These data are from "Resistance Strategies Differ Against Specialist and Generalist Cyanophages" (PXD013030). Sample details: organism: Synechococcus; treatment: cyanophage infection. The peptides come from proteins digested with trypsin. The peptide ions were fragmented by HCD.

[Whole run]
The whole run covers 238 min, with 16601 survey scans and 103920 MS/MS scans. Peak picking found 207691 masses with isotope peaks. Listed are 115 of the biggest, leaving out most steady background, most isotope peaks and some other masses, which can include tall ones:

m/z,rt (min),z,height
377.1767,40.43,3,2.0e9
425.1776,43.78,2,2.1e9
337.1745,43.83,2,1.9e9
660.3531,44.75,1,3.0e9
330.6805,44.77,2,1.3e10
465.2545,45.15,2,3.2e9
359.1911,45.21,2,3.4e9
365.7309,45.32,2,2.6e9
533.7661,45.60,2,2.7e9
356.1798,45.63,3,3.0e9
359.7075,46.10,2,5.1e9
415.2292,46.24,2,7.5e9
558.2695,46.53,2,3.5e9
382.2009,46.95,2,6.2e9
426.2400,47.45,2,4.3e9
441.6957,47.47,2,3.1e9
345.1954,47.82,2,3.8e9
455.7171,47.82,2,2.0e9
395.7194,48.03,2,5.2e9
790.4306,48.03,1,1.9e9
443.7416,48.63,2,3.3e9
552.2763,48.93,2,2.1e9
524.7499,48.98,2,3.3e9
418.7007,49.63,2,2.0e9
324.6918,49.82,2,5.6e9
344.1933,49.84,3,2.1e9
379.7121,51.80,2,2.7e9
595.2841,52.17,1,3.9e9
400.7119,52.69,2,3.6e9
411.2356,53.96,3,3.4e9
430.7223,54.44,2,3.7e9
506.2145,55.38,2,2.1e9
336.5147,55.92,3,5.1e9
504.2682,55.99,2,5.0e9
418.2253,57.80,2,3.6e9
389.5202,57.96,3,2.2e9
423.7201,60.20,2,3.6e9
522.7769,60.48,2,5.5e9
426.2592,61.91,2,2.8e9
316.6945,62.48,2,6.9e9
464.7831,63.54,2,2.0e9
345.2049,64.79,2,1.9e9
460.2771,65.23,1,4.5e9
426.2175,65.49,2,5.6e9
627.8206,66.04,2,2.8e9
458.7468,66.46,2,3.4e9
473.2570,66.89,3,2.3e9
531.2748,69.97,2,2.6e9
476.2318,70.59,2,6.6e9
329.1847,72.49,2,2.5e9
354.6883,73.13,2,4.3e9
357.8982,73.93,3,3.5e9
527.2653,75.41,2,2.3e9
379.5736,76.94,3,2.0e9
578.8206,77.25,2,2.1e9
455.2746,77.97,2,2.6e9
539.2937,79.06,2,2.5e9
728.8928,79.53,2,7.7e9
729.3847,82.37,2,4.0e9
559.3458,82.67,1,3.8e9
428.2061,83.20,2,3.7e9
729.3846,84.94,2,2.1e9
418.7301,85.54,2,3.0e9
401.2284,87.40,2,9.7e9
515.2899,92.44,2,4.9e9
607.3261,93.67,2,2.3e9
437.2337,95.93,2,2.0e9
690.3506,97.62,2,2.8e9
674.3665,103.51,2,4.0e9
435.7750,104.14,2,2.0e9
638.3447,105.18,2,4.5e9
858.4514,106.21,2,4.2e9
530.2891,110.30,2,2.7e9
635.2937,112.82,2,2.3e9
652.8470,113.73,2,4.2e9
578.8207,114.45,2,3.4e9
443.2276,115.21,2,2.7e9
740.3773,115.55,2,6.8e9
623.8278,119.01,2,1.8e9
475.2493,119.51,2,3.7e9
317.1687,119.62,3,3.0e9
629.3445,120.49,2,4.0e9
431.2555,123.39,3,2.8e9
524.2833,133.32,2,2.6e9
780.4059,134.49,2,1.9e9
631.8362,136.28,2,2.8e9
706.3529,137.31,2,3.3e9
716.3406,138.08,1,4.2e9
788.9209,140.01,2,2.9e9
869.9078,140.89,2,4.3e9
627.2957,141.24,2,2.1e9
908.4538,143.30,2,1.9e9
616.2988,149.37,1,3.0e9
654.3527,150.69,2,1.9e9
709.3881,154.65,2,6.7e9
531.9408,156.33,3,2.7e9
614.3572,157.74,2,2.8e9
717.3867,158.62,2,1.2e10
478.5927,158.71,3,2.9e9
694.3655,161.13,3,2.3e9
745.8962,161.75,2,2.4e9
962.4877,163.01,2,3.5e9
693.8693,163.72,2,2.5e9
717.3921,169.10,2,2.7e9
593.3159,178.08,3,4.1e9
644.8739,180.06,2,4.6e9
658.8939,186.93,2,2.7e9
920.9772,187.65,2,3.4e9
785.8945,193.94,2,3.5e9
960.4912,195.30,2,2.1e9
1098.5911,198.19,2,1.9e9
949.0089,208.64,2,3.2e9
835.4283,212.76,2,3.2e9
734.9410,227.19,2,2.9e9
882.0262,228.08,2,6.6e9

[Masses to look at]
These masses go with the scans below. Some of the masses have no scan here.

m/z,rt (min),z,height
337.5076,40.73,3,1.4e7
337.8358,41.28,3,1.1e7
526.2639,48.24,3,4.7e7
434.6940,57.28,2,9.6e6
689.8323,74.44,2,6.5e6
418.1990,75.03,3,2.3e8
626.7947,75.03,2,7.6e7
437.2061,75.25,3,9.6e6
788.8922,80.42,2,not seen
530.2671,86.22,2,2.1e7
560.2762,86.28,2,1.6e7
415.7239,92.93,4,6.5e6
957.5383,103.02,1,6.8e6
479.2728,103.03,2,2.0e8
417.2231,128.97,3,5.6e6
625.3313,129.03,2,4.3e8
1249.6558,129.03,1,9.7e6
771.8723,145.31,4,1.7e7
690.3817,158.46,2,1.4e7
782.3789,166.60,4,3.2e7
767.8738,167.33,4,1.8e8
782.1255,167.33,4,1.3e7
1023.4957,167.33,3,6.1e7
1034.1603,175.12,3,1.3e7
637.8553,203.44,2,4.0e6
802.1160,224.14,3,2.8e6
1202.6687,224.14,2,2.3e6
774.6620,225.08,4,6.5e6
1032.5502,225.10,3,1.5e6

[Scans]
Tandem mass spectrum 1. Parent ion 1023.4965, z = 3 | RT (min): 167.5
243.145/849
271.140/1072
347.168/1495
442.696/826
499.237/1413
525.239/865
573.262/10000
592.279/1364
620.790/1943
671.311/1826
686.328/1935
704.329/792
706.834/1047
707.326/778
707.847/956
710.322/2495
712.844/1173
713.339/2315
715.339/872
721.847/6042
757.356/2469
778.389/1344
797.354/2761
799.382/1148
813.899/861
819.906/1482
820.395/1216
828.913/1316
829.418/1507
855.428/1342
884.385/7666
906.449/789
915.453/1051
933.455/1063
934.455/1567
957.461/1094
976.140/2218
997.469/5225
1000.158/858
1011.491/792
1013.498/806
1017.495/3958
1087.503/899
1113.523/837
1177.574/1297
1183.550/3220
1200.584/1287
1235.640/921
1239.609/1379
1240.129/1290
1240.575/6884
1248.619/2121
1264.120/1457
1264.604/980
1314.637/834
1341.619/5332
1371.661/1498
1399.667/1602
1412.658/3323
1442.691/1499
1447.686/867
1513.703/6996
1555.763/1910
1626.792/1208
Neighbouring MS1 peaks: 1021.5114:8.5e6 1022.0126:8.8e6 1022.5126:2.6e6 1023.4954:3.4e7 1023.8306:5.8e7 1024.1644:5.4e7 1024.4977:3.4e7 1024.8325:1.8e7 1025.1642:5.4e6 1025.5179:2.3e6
Top hit: AAGAGGGTTAKDELGNAITATGWLSSHPEGDR 0.99
Peaks accounted for: 573.262 (y5), 884.385 (y8), 1513.703 (y14), 1240.575 (y11), 721.847 (b17^2), 1341.619 (y12), 997.469 (y9), 1017.495 (precursor-H2O^3), 1412.658 (y13), 1183.550 (y10), 797.354 (y7), 710.322 (y6), 757.356 (y14^2), 713.339 (b17-NH3^2), 976.140 (y30^3), 1248.619 (b27^2), 620.790 (y11^2), 686.328 (b16^2), 1555.763 (b18), 671.311 (y12^2), 1399.667 (y28^2), 934.455 (b22-H2O^2), 829.418 (b19^2 M+1), 1442.691 (b17), 1371.661 (b16), 347.168 (y3), 819.906 (b19-H2O^2), 499.237 (y9^2), 1239.609 (b15-H2O), 592.279 (y10^2), 778.389 (b18^2), 855.428 (b20-H2O^2), 828.913 (b19^2), 1177.574 (y22^2), 1200.584 (b14), 820.395 (b19-NH3^2), 1626.792 (y15), 712.844 (b17-H2O^2), 271.140 (b4), 706.834 (y13^2), 1087.503 (b13), 715.339 (b10), 1447.686 (b31^2), 525.239 (b8-H2O), 813.899 (y15^2), 243.145 (a4), 1113.523 (y21^2), 442.696 (y8^2)

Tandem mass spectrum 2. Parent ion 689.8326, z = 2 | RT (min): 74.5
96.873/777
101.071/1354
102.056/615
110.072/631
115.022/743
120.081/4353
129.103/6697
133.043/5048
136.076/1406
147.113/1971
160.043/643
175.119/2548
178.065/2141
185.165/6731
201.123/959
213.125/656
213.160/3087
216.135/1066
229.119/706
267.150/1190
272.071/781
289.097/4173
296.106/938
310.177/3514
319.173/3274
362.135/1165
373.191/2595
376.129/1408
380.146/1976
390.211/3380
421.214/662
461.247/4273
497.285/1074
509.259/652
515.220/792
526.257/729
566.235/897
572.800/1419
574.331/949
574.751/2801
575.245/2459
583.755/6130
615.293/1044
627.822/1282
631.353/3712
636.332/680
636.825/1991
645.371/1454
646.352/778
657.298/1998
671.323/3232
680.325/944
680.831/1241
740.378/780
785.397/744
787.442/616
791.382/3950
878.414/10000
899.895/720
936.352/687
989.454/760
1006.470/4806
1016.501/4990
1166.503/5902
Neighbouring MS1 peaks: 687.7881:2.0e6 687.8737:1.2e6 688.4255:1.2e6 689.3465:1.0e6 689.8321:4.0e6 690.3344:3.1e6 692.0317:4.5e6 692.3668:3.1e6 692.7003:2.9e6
Top hit: LVC[+57.0215]QSC[+57.0215]GLAAGSR 0.99
Peaks accounted for: 878.414 (y9), 185.165 (a2), 583.755 (y11^2), 1166.503 (y11), 133.043 (imm. C(cam)), 1006.470 (y10), 461.247 (y5), 289.097 (internal-C[+57.0215]Q), 791.382 (y8), 631.353 (y7), 390.211 (y4), 319.173 (y3), 213.160 (b2), 574.751 (y11-H2O^2), 373.191 (b3), 175.119 (y1), 575.245 (y11-NH3^2), 376.129 (internal-C[+57.0215]QS), 101.071 (imm. Q), 680.831 (precursor-H2O^2), 574.331 (y6), 989.454 (b9)

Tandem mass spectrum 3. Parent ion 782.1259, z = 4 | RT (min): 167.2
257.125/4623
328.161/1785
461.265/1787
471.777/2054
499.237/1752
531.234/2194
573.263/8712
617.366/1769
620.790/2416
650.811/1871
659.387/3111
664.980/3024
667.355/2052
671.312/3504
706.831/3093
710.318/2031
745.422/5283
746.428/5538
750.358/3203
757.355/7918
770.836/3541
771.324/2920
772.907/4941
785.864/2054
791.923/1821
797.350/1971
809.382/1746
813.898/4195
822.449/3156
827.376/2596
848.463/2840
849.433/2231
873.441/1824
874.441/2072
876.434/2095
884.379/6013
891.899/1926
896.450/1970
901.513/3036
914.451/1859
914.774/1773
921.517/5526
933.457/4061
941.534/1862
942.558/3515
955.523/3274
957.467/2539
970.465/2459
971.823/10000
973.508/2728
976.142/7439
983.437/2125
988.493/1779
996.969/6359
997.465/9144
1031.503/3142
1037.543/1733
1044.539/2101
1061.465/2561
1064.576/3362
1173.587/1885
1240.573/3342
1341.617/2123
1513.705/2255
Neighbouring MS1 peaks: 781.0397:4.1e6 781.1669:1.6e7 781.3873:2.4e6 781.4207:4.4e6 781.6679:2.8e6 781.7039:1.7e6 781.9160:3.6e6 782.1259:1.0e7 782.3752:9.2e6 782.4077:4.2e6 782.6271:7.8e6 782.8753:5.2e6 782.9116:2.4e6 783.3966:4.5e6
Top hit: none found

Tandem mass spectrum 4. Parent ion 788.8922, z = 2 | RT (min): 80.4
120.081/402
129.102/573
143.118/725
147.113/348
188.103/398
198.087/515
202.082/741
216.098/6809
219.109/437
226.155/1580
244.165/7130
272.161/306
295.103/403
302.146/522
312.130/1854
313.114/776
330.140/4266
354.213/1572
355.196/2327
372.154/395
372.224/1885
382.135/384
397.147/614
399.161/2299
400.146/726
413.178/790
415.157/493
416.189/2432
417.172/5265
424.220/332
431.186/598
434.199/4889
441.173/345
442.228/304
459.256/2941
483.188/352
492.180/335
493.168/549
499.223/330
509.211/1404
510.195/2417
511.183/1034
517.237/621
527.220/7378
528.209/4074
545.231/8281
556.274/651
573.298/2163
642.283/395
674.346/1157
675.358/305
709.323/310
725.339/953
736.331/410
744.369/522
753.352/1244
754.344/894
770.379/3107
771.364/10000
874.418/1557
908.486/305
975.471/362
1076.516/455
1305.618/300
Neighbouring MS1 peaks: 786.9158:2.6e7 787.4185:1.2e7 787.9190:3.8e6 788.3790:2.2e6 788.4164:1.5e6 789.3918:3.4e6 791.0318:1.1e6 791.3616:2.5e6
Top hit: [+57.0215]-LTTQTTPAGMSAANR 0.35; none of these 0.65
Peaks accounted for: 244.165 (a2), 355.196 (b3-H2O), 874.418 (y9), 143.118 (a1), 1076.516 (y11), 975.471 (y10), 272.161 (b2), 1305.618 (y13)

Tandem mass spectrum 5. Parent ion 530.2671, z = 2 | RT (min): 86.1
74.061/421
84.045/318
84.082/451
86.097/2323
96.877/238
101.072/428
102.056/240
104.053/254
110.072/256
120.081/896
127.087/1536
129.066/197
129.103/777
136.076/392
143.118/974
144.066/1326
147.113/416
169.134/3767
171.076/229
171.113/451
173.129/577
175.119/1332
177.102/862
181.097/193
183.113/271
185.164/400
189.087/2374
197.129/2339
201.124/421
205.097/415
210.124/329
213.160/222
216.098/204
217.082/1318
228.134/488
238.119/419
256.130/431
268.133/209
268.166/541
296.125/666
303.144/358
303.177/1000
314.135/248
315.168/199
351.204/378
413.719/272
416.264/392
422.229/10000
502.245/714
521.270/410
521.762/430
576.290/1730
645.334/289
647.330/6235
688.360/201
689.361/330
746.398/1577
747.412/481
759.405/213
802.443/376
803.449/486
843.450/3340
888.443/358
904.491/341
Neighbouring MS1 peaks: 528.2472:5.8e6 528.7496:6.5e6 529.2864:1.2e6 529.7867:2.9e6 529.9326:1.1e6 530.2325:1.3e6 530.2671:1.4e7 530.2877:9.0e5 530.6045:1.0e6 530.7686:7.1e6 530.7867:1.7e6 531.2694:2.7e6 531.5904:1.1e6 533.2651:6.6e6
Top hit: DTPVAC[+57.0215]LQR 0.99
Peaks accounted for: 422.229 (y7^2), 647.330 (y5), 169.134 (internal-PV-CO), 843.450 (y7), 189.087 (a2), 197.129 (internal-PV), 86.097 (imm. L/I), 576.290 (y4), 746.398 (y6), 175.119 (y1), 217.082 (b2), 303.177 (y2), 143.118 (internal-VA-CO), 296.125 (b3-H2O), 268.166 (internal-PVA), 171.113 (internal-VA), 101.072 (imm. Q), 74.061 (imm. T), 416.264 (y3), 84.045 (imm. Q-NH3), 413.719 (y7-NH3^2), 314.135 (b3)

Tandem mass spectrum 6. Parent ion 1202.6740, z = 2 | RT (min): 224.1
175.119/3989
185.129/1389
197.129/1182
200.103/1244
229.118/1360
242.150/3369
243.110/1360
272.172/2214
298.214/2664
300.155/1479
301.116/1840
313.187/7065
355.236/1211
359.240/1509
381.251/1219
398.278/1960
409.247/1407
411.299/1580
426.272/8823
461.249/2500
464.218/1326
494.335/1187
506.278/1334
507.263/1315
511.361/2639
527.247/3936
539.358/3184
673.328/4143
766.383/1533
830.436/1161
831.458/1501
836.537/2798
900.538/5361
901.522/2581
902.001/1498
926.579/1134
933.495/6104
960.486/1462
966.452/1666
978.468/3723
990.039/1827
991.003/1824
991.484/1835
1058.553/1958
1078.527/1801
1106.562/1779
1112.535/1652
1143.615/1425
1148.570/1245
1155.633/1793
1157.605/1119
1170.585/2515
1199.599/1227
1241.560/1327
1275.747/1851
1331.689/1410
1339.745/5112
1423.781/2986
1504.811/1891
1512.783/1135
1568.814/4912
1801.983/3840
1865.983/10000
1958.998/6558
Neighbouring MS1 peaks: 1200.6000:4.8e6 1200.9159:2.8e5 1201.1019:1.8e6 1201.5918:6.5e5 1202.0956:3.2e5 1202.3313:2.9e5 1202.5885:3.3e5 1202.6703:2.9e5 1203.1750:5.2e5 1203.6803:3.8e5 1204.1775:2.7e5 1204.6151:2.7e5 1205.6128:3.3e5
Top hit: LQALLPSIGGDPVQDPALLLAM[+15.9949]R 0.90
Peaks accounted for: 1865.983 (y18), 426.272 (b4), 313.187 (b3), 933.495 (y18^2), 900.538 (y8), 1339.745 (y12), 1568.814 (y15), 175.119 (y1), 527.247 (internal-PSIGGD), 1801.983 (y18-CH4SO), 242.150 (b2), 539.358 (b5), 836.537 (y8-CH4SO), 298.214 (internal-ALL), 511.361 (a5), 398.278 (a4), 1504.811 (b15), 1275.747 (y12-CH4SO), 990.039 (y19^2), 411.299 (internal-ALLL), 1143.615 (y10), 409.247 (b4-NH3), 185.129 (internal-AL), 506.278 (y4), 200.103 (internal-QA), 197.129 (internal-PV)

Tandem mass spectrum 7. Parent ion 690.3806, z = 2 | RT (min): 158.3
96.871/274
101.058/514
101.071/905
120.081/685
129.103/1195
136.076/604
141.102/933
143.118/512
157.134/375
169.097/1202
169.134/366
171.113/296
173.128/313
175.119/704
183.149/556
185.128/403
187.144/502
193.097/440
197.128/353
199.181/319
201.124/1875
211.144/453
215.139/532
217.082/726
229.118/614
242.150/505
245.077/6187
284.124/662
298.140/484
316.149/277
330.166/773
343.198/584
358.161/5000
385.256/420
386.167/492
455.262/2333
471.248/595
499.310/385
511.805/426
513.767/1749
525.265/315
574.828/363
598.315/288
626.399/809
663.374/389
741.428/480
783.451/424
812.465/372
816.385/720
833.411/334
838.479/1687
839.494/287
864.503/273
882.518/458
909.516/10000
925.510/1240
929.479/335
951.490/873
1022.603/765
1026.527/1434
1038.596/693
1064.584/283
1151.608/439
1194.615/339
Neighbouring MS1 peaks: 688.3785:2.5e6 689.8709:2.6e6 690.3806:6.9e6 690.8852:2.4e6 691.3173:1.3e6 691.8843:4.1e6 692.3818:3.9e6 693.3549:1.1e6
Top hit: DEIIPADQLPLR 0.99
Peaks accounted for: 909.516 (y8), 245.077 (b2), 358.161 (b3), 455.262 (y8^2), 169.097 (internal-PA), 141.102 (internal-PA-CO), 101.071 (imm. Q), 626.399 (y5), 330.166 (a3), 1022.603 (y9), 217.082 (a2), 175.119 (y1), 284.124 (internal-PAD), 471.248 (b4), 183.149 (internal-IP-CO), 242.150 (internal-QL), 741.428 (y6), 211.144 (internal-IP), 511.805 (y9^2), 385.256 (y3), 812.465 (y7), 525.265 (internal-PADQL)
Likely co-fragmented peptide: TLQLSPELPLNR, 2+, precursor 690.90. Ions: 215.139 (b2), 343.198 (b3), 838.479 (y7), 925.510 (y8), 1038.596 (y9)

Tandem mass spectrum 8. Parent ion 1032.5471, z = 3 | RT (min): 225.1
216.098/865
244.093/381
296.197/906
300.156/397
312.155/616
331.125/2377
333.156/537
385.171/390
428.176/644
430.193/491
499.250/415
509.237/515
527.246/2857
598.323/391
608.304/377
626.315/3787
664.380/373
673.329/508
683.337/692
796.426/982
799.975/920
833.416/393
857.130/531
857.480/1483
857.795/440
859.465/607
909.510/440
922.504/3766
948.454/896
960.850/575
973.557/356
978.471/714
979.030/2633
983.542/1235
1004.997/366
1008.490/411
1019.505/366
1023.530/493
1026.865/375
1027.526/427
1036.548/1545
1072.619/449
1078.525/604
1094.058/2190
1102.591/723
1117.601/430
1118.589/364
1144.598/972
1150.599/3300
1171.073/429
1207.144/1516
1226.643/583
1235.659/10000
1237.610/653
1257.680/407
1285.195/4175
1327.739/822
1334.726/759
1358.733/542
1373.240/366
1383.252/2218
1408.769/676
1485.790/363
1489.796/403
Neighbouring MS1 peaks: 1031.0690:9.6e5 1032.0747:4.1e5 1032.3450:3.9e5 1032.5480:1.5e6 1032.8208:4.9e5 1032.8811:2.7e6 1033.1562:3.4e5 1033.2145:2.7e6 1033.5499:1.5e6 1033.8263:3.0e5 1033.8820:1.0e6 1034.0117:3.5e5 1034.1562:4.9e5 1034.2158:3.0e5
Top hit: SGADPVVGLLDDGADDVLRKPFGLEELAAR 0.90
Peaks accounted for: 1235.659 (y23^2), 1285.195 (y24^2), 626.315 (b7), 1150.599 (y21^2), 527.246 (b6), 979.030 (y18^2), 331.125 (b4), 1383.252 (y26^2), 1094.058 (y20^2), 1036.548 (y19^2), 1207.144 (y22^2), 857.480 (y15^2), 796.426 (b9), 799.975 (y14^2), 296.197 (internal-PVV), 216.098 (b3), 1334.726 (y25^2), 1102.591 (y10), 683.337 (b8), 428.176 (b5), 312.155 (internal-DPV), 1226.643 (y23-H2O^2), 960.850 (y27^3), 509.237 (b6-H2O), 909.510 (b10), 1027.526 (y19-H2O^2), 499.250 (a6), 300.156 (internal-GLE), 598.323 (a7), 244.093 (internal-GAD), 608.304 (b7-H2O), 1026.865 (precursor-NH3^3)

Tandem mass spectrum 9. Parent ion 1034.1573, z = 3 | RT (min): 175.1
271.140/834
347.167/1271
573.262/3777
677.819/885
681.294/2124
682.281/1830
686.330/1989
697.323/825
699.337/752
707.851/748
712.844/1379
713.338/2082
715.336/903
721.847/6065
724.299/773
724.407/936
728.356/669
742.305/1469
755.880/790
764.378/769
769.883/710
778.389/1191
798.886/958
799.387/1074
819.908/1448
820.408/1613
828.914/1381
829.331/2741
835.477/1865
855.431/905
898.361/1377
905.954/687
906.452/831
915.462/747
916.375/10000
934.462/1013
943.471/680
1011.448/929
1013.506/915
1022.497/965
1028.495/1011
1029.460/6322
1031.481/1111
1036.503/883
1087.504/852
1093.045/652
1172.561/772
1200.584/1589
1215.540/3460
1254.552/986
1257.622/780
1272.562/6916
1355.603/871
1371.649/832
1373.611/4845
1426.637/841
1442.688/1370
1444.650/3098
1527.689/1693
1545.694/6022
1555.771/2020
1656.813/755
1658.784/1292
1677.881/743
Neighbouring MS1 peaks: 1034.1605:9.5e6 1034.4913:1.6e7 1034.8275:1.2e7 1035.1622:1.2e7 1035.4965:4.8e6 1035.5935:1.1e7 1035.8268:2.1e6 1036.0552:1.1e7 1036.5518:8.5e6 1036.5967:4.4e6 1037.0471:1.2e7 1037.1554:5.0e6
Top hit: no peptide assigned

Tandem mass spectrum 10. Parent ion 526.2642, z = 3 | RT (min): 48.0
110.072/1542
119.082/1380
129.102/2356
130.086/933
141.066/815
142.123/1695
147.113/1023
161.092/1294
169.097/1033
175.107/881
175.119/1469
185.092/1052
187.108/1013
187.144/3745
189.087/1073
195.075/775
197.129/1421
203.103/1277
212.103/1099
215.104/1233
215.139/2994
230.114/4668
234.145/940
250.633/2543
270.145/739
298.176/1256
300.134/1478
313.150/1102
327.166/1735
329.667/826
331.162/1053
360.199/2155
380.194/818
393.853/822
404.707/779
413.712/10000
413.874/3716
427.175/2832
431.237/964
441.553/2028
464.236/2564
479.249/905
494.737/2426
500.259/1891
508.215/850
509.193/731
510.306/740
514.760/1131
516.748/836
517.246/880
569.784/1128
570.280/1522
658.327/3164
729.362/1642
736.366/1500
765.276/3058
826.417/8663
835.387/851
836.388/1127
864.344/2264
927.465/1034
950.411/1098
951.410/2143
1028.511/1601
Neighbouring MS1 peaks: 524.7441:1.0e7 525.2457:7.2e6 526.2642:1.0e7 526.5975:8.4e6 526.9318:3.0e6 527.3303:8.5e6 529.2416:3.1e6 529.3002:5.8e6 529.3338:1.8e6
Top hit: LTTQTTPAGM[+57.0215]SAANR 0.40; none of these 0.60
Peaks accounted for: 187.144 (a2), 215.139 (b2), 250.633 (y5-H2O^2), 360.199 (y3), 500.259 (y5-H2O), 175.119 (y1), 197.129 (b2-H2O), 298.176 (b3-H2O), 431.237 (y4), 517.246 (y10^2 M+1), 516.748 (y10^2)

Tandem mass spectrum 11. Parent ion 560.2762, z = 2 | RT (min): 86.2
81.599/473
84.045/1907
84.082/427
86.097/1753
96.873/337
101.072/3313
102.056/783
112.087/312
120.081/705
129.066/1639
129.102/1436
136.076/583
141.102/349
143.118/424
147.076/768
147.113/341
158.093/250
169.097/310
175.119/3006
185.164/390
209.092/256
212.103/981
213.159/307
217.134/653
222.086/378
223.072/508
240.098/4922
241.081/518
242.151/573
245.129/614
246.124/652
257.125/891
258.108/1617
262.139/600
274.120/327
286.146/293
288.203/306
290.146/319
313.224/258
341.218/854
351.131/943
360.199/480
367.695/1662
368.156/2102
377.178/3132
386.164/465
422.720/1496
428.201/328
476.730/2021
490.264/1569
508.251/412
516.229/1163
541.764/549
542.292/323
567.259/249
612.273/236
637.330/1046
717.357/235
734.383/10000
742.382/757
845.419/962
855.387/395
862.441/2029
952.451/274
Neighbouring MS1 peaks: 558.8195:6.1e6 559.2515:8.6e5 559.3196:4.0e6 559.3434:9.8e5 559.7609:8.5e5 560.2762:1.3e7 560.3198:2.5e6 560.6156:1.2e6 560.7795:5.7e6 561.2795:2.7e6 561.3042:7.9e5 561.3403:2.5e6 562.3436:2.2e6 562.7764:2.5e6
Top hit: EQQPFISDR 0.99
Peaks accounted for: 734.383 (y6), 240.098 (b2-H2O), 101.072 (imm. Q), 377.178 (y3), 175.119 (y1), 368.156 (b3-H2O), 862.441 (y7), 84.045 (imm. E-H2O), 86.097 (imm. L/I), 367.695 (y6^2), 258.108 (b2), 490.264 (y4), 422.720 (y7-H2O^2), 637.330 (y5), 845.419 (y7-NH3), 257.125 (internal-QQ), 102.056 (a1), 120.081 (imm. F), 217.134 (internal-PF-CO), 245.129 (internal-PF), 241.081 (b2-NH3), 386.164 (b3), 290.146 (y2), 112.087 (imm. R-NH3), 158.093 (y1-NH3), 612.273 (b5-H2O), 717.357 (y6-NH3)

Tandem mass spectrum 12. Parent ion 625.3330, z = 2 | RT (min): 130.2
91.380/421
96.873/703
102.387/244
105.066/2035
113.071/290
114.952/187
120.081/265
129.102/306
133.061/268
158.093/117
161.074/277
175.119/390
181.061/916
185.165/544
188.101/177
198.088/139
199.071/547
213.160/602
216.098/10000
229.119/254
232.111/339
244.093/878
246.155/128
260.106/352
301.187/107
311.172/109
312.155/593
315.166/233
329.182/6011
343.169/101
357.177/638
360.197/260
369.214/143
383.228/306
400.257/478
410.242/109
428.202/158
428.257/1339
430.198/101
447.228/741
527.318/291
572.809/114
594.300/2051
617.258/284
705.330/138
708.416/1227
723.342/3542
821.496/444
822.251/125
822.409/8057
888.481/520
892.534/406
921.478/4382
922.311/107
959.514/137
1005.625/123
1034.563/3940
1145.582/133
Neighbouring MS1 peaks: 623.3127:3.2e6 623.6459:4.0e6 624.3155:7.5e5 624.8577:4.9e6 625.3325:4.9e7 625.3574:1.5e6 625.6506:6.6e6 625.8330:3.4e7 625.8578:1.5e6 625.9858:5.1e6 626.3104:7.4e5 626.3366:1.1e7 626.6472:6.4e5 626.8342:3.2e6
Top hit: SQLVVEFSNAR 0.99
Peaks accounted for: 216.098 (b2), 822.409 (y7), 329.182 (b3), 921.478 (y8), 1034.563 (y9), 723.342 (y6), 594.300 (y5), 447.228 (y4), 213.160 (internal-LV), 312.155 (b3-NH3), 199.071 (b2-NH3), 185.165 (internal-LV-CO), 175.119 (y1), 527.318 (b5), 120.081 (imm. F), 360.197 (y3), 229.119 (internal-VE), 188.101 (a2), 198.088 (b2-H2O), 705.330 (y6-H2O), 246.155 (y2), 158.093 (y1-NH3), 572.809 (y10-H2O^2), 410.242 (b4-H2O), 311.172 (b3-H2O), 301.187 (a3), 343.169 (y3-NH3)

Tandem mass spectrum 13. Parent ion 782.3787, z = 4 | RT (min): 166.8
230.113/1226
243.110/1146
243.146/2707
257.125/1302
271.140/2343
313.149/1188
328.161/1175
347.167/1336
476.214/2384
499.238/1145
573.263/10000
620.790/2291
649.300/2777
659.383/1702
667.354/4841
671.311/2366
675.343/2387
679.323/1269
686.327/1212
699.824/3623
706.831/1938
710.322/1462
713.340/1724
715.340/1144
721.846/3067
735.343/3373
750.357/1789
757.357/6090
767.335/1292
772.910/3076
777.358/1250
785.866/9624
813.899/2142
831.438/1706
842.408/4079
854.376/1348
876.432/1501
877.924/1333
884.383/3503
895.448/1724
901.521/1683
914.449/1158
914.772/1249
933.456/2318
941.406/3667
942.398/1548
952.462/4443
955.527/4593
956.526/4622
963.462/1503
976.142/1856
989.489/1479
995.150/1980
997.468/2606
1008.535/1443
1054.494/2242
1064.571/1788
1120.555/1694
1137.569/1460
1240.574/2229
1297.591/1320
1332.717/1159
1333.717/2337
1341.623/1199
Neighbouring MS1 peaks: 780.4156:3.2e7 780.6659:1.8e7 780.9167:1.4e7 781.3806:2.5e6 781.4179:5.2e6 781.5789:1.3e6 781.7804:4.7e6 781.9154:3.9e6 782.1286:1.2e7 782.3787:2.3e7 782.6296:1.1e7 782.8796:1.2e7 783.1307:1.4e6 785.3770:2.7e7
Top hit: no confident match

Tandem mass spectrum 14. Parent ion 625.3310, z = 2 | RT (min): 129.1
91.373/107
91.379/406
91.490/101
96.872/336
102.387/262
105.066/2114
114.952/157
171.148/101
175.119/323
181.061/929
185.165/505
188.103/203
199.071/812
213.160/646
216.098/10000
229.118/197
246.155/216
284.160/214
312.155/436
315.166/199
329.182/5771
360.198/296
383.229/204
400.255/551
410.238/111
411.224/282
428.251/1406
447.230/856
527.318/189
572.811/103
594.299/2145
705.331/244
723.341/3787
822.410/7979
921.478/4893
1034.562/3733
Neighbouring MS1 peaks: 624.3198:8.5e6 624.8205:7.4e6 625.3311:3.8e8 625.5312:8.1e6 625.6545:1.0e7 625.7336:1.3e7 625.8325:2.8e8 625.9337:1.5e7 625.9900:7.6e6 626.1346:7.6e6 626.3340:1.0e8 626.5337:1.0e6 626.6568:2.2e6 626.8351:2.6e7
The same precursor as scan 12. Recurring here: scan 12's y2, y3, y4, y5, y6, y7, y8 and y9.
Top hit: SQLVVEFSNAR 0.99
Peaks accounted for: 216.098 (b2), 822.410 (y7), 329.182 (b3), 921.478 (y8), 723.341 (y6), 1034.562 (y9), 594.299 (y5), 428.251 (b4), 447.230 (y4), 199.071 (b2-NH3), 213.160 (internal-LV), 400.255 (a4), 185.165 (internal-LV-CO), 312.155 (b3-NH3), 175.119 (y1), 360.198 (y3), 411.224 (b4-NH3), 705.331 (y6-H2O), 246.155 (y2), 188.103 (a2), 229.118 (internal-VE), 527.318 (b5), 410.238 (b4-H2O), 572.811 (y10-H2O^2)

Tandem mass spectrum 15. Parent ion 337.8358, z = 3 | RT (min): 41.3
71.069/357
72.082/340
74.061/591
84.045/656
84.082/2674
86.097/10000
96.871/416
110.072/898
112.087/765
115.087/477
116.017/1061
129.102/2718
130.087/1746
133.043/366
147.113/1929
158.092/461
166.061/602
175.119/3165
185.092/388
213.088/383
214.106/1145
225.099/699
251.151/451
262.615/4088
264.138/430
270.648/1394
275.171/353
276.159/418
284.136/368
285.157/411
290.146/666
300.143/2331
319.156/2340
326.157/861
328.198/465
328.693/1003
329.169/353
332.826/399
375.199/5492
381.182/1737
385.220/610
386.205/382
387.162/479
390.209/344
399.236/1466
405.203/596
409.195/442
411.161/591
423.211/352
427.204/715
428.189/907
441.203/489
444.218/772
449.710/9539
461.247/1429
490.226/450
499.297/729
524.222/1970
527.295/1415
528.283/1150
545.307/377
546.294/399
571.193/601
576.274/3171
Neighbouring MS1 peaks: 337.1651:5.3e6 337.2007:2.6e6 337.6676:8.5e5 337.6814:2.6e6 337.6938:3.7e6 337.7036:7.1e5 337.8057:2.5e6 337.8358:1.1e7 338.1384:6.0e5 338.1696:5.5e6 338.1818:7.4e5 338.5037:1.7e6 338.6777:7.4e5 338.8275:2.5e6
Top hit: IHRDN[+0.9840]AER 0.95
Peaks accounted for: 86.097 (imm. L/I), 449.710 (y7^2), 375.199 (y3), 175.119 (y1), 319.156 (b5^2), 300.143 (y7^3), 524.222 (internal-HRDN[+0.9840]), 381.182 (y6^2), 110.072 (imm. H), 112.087 (imm. R-NH3), 84.045 (imm. E-H2O), 387.162 (internal-RDN[+0.9840]), 158.092 (y1-NH3), 251.151 (b2), 490.226 (y4), 409.195 (internal-HRD)

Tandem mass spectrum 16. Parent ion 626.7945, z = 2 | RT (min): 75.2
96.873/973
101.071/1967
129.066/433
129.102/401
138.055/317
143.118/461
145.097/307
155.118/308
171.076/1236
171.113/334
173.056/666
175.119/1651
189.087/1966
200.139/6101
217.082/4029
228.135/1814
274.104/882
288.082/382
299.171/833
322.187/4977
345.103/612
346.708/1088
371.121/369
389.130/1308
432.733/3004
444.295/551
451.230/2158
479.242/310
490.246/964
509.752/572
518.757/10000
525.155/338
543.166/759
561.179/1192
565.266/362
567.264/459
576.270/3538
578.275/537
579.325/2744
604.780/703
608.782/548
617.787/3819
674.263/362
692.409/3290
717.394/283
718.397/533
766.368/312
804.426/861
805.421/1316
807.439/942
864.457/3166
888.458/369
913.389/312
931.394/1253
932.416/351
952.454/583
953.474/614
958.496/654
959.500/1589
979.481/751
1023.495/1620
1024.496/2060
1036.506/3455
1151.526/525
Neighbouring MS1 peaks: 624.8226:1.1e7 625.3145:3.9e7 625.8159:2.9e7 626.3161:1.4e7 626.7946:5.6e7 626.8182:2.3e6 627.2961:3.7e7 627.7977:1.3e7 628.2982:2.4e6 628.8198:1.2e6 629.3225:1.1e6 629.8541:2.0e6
Top hit: TDGDGDIKEFR 0.99
Peaks accounted for: 518.757 (y9^2), 322.187 (y2), 217.082 (b2), 617.787 (precursor-H2O^2), 576.270 (y10^2), 1036.506 (y9), 692.409 (y5), 864.457 (y7), 432.733 (y7^2), 579.325 (y4), 451.230 (y3), 189.087 (a2), 175.119 (y1), 389.130 (b4), 931.394 (b9), 561.179 (b6), 346.708 (y5^2), 490.246 (y8^2), 807.439 (y6), 274.104 (b3), 543.166 (b6-H2O), 979.481 (y8), 173.056 (internal-DG), 345.103 (internal-DGDG), 509.752 (y9-H2O^2), 1151.526 (y10), 567.264 (y10-H2O^2), 288.082 (internal-DGD), 371.121 (b4-H2O), 674.263 (b7), 913.389 (b9-H2O)

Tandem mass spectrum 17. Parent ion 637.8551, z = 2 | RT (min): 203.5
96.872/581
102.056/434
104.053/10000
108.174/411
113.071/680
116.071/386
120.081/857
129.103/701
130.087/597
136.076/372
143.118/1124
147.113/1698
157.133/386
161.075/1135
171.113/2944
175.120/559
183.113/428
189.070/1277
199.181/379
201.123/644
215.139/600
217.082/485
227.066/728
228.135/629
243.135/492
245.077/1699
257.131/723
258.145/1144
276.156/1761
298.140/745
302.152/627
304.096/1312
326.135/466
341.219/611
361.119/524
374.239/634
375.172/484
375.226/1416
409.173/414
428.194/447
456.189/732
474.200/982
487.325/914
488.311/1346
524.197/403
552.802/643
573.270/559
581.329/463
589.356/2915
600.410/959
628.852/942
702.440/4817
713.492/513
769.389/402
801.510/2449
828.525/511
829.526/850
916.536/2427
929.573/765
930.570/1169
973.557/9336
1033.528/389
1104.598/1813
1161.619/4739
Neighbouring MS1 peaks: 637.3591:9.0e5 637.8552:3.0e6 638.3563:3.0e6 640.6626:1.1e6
Top hit: LGMGDVLTLVEK 0.99
Peaks accounted for: 104.053 (imm. M), 973.557 (y9), 702.440 (y6), 1161.619 (y11), 171.113 (b2), 589.356 (y5), 801.510 (y7), 916.536 (y8), 1104.598 (y10), 276.156 (y2), 147.113 (y1), 375.226 (y3), 488.311 (y4), 304.096 (internal-MGD), 189.070 (internal-GM), 258.145 (y2-H2O), 161.075 (internal-GM-CO), 143.118 (a2), 474.200 (b5), 628.852 (precursor-H2O^2), 456.189 (b5-H2O), 129.103 (y1-H2O), 552.802 (y10^2), 302.152 (b3), 215.139 (internal-LT), 130.087 (y1-NH3), 573.270 (b6), 361.119 (internal-GMGD), 102.056 (imm. E), 769.389 (b8-H2O)

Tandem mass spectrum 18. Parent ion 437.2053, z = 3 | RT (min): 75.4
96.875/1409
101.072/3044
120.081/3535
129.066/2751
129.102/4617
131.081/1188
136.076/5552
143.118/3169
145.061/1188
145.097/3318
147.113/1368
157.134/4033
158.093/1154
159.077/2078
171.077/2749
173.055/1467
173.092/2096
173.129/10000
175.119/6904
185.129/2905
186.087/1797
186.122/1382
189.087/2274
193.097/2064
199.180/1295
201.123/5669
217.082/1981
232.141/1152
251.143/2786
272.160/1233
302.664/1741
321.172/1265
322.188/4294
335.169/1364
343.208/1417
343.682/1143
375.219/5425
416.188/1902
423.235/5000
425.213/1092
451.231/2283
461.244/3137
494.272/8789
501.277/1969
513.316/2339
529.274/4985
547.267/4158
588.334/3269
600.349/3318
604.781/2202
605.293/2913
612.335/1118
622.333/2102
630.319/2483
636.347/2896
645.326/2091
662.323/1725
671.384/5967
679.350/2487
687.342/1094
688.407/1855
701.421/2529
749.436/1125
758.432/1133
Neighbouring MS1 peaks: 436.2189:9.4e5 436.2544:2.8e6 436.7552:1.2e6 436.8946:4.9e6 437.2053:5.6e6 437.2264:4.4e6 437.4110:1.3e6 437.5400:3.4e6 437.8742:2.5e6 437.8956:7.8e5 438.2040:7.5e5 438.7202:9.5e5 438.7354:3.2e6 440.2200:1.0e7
Against scan 16, the neutral mass is about 57.02 Da heavier. The peaks in common include that scan's b2, y1, y2 and y3. Moved by the same mass, divided by the ion's charge: scan 16's y4 to 636.347, y5 to 749.436, y5^2 to 375.219, y7^2 to 461.244, y9^2 to 547.267.
Top hit: TDGDGDIK[+57.0215]EFR 0.90
Peaks accounted for: 175.119 (y1), 375.219 (y5^2), 322.188 (y2), 547.267 (y9^2), 120.081 (imm. F), 461.244 (y7^2), 636.347 (y4), 451.231 (y3), 189.087 (a2), 604.781 (y10^2), 217.082 (b2), 158.093 (y1-NH3), 749.436 (y5)

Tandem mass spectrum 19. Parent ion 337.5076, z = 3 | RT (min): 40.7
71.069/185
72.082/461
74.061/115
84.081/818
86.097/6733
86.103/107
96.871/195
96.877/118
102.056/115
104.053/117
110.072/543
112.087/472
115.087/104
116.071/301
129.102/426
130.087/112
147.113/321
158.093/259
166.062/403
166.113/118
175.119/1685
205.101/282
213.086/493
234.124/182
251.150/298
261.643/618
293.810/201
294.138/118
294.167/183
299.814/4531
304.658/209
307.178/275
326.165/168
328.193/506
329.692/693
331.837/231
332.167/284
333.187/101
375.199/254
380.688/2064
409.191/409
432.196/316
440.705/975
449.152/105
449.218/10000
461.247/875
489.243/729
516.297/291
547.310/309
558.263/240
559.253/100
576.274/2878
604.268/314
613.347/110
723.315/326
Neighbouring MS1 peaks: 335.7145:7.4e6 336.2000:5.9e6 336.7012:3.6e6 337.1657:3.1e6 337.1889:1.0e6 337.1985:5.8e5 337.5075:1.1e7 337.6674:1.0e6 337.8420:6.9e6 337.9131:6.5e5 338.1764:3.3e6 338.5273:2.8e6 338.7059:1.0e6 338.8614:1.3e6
Against scan 15, the neutral mass is about 0.98 Da lighter. Shared peaks include scan 15's b2, y1 and y3. Moved by the same mass, divided by the ion's charge: scan 15's y4 to 489.243, y6^2 to 380.688, y7^2 to 449.218, y7^3 to 299.814.
Top hit: IHRDNAER 0.90
Peaks accounted for: 449.218 (y7^2), 86.097 (imm. L/I), 299.814 (y7^3), 380.688 (y6^2), 175.119 (y1), 440.705 (y7-NH3^2), 489.243 (y4), 261.643 (b4^2), 110.072 (imm. H), 112.087 (imm. R-NH3), 409.191 (internal-HRD), 604.268 (y5), 251.150 (b2), 158.093 (y1-NH3), 375.199 (y3), 331.837 (precursor-NH3^3), 294.167 (internal-HR), 102.056 (imm. E)

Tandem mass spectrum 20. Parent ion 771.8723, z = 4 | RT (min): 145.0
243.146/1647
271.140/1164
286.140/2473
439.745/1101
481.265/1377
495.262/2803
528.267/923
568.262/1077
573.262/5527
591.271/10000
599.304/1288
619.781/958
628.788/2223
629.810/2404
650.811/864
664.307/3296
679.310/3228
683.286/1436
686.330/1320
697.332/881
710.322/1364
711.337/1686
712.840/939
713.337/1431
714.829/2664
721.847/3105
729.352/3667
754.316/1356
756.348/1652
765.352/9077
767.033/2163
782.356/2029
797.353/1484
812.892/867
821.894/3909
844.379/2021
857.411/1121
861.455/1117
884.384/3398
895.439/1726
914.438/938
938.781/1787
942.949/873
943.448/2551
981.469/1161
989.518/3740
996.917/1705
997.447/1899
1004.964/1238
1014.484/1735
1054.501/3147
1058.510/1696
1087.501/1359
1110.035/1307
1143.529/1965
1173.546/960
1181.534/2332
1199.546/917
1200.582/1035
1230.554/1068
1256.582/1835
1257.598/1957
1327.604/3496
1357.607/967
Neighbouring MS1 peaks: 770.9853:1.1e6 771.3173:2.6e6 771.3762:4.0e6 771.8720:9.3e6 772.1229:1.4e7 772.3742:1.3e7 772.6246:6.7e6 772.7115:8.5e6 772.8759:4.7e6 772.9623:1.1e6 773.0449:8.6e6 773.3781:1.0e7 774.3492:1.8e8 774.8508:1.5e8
Compared with scan 1, the neutral mass is about 15.99 Da heavier. Shared peaks include that scan's b13, b14, b16^2, b17^2, y5, y6, y7 and y8. Moved by the same mass, divided by the ion's charge: that scan's y10 to 1199.546, y11^2 to 628.788, y12 to 1357.607, y12^2 to 679.310, y13^2 to 714.829.
Top hit: AAGAGGGTTAKDELGNAITATGW[+15.9949]LSSHPEGDR 0.75; none of these 0.25
Peaks accounted for: 591.271 (y10-H2O^2), 765.352 (y14^2), 573.262 (y5), 821.894 (y15^2), 884.384 (y8), 679.310 (y12^2), 721.847 (b17^2), 714.829 (y13^2), 1181.534 (y10-H2O), 628.788 (y11^2), 1257.598 (b15), 938.781 (y28^3), 756.348 (y14-H2O^2), 243.146 (a4), 797.353 (y7), 713.337 (b17-NH3^2), 710.322 (y6), 1087.501 (b13), 686.330 (b16^2), 271.140 (b4), 981.469 (y30^3), 857.411 (y16^2), 1200.582 (b14), 1357.607 (y12), 619.781 (y11-H2O^2), 712.840 (b17-H2O^2), 914.438 (y17^2), 1199.546 (y10), 697.332 (b10-H2O), 942.949 (y18^2), 812.892 (y15-H2O^2)

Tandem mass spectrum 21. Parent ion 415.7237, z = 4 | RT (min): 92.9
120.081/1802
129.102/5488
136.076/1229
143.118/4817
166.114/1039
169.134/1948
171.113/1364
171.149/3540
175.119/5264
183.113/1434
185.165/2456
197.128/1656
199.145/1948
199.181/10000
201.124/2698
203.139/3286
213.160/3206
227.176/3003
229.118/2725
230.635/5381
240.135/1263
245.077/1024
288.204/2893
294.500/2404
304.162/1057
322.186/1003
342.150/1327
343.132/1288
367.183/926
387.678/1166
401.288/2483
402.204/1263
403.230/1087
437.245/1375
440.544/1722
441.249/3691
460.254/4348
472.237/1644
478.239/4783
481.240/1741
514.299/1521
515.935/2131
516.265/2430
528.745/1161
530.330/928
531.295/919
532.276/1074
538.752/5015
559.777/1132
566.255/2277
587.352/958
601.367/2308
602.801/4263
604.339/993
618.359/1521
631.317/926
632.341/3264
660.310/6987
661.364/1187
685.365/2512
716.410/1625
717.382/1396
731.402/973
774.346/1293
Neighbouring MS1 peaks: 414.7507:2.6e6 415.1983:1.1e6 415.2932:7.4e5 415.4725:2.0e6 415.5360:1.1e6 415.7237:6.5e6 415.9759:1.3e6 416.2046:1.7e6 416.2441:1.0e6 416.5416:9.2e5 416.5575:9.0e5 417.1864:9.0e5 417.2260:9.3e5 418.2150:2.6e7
Top hit: LLLDKDEVSADERR selected as M+1 0.99
Peaks accounted for: 199.181 (a2), 660.310 (y11^2), 230.635 (y3^2), 175.119 (y1), 538.752 (y9^2), 478.239 (y12^3), 602.801 (y10^2), 227.176 (b2), 516.265 (y13^3 M+1), 515.935 (y13^3), 481.240 (y8^2), 440.544 (y11^3), 472.237 (y8-H2O^2), 402.204 (y10^3), 166.114 (y2^2), 367.183 (y6^2)

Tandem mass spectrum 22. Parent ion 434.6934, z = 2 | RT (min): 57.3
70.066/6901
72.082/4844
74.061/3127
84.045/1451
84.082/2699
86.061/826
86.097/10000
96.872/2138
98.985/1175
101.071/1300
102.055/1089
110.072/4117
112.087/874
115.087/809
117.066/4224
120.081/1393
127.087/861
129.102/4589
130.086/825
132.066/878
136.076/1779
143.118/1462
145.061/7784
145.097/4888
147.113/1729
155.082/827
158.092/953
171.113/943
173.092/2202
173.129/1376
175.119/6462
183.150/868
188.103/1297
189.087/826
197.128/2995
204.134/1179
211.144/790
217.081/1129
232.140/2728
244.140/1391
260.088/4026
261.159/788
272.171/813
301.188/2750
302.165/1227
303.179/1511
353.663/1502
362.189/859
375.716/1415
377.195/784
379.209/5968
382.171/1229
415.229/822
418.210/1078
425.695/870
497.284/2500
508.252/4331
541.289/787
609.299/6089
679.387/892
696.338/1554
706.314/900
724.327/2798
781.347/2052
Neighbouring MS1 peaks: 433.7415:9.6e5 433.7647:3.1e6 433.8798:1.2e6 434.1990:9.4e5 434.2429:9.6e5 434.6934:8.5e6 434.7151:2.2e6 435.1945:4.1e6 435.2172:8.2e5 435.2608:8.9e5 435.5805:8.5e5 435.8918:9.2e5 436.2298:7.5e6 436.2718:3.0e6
Top hit: SGDTEFGR 0.99
Peaks accounted for: 145.061 (b2), 175.119 (y1), 609.299 (y5), 379.209 (y3), 508.252 (y4), 117.066 (a2), 260.088 (b3), 74.061 (imm. T), 724.327 (y6), 232.140 (y2), 781.347 (y7), 353.663 (y6-H2O^2), 84.045 (imm. E-H2O), 120.081 (imm. F), 382.171 (y7-H2O^2), 102.055 (imm. E), 158.092 (y1-NH3), 706.314 (y6-H2O), 112.087 (imm. R-NH3)

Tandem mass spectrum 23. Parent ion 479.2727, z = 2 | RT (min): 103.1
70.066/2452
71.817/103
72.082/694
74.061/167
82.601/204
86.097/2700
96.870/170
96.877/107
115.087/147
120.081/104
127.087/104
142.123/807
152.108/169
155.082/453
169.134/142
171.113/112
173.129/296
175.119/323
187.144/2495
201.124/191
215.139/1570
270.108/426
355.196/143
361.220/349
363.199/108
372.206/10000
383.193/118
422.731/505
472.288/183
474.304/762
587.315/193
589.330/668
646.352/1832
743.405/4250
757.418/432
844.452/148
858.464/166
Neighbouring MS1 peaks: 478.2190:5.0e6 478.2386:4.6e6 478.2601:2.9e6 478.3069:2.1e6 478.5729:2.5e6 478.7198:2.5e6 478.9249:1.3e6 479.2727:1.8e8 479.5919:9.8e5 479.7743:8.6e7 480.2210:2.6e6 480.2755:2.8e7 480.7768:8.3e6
Top hit: VTGLDISPR 0.90
Peaks accounted for: 86.097 (imm. L/I), 70.066 (imm. P), 72.082 (imm. V), 757.418 (y7), 175.119 (y1), 173.129 (a2), 587.315 (y5), 201.124 (b2), 472.288 (y4), 74.061 (imm. T), 858.464 (y8)

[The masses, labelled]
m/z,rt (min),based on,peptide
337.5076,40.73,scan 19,IHRDNAER
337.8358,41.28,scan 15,IHRDN[+0.9840]AER
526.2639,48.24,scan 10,LTTQTTPAGM[+57.0215]SAANR (only a guess)
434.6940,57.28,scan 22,SGDTEFGR
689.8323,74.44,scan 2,LVC[+57.0215]QSC[+57.0215]GLAAGSR
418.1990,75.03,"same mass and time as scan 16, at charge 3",TDGDGDIKEFR
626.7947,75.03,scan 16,TDGDGDIKEFR
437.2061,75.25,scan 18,TDGDGDIK[+57.0215]EFR
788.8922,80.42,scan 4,[+57.0215]-LTTQTTPAGMSAANR (only a guess)
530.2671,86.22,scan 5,DTPVAC[+57.0215]LQR
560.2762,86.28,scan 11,EQQPFISDR
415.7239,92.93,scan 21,LLLDKDEVSADERR selected as M+1
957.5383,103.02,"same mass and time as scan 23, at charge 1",VTGLDISPR
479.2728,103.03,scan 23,VTGLDISPR
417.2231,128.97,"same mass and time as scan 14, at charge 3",SQLVVEFSNAR
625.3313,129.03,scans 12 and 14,SQLVVEFSNAR
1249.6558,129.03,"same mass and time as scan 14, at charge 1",SQLVVEFSNAR
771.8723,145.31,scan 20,AAGAGGGTTAKDELGNAITATGW[+15.9949]LSSHPEGDR (uncertain)
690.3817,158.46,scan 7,DEIIPADQLPLR
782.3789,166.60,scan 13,unlabelled
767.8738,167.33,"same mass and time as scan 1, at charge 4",AAGAGGGTTAKDELGNAITATGWLSSHPEGDR
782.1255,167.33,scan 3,unlabelled
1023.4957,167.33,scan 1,AAGAGGGTTAKDELGNAITATGWLSSHPEGDR
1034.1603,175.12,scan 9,unlabelled
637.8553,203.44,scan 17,LGMGDVLTLVEK
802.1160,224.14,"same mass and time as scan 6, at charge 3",LQALLPSIGGDPVQDPALLLAM[+15.9949]R
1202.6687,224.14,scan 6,LQALLPSIGGDPVQDPALLLAM[+15.9949]R
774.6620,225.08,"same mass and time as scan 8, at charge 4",SGADPVVGLLDDGADDVLRKPFGLEELAAR
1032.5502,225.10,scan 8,SGADPVVGLLDDGADDVLRKPFGLEELAAR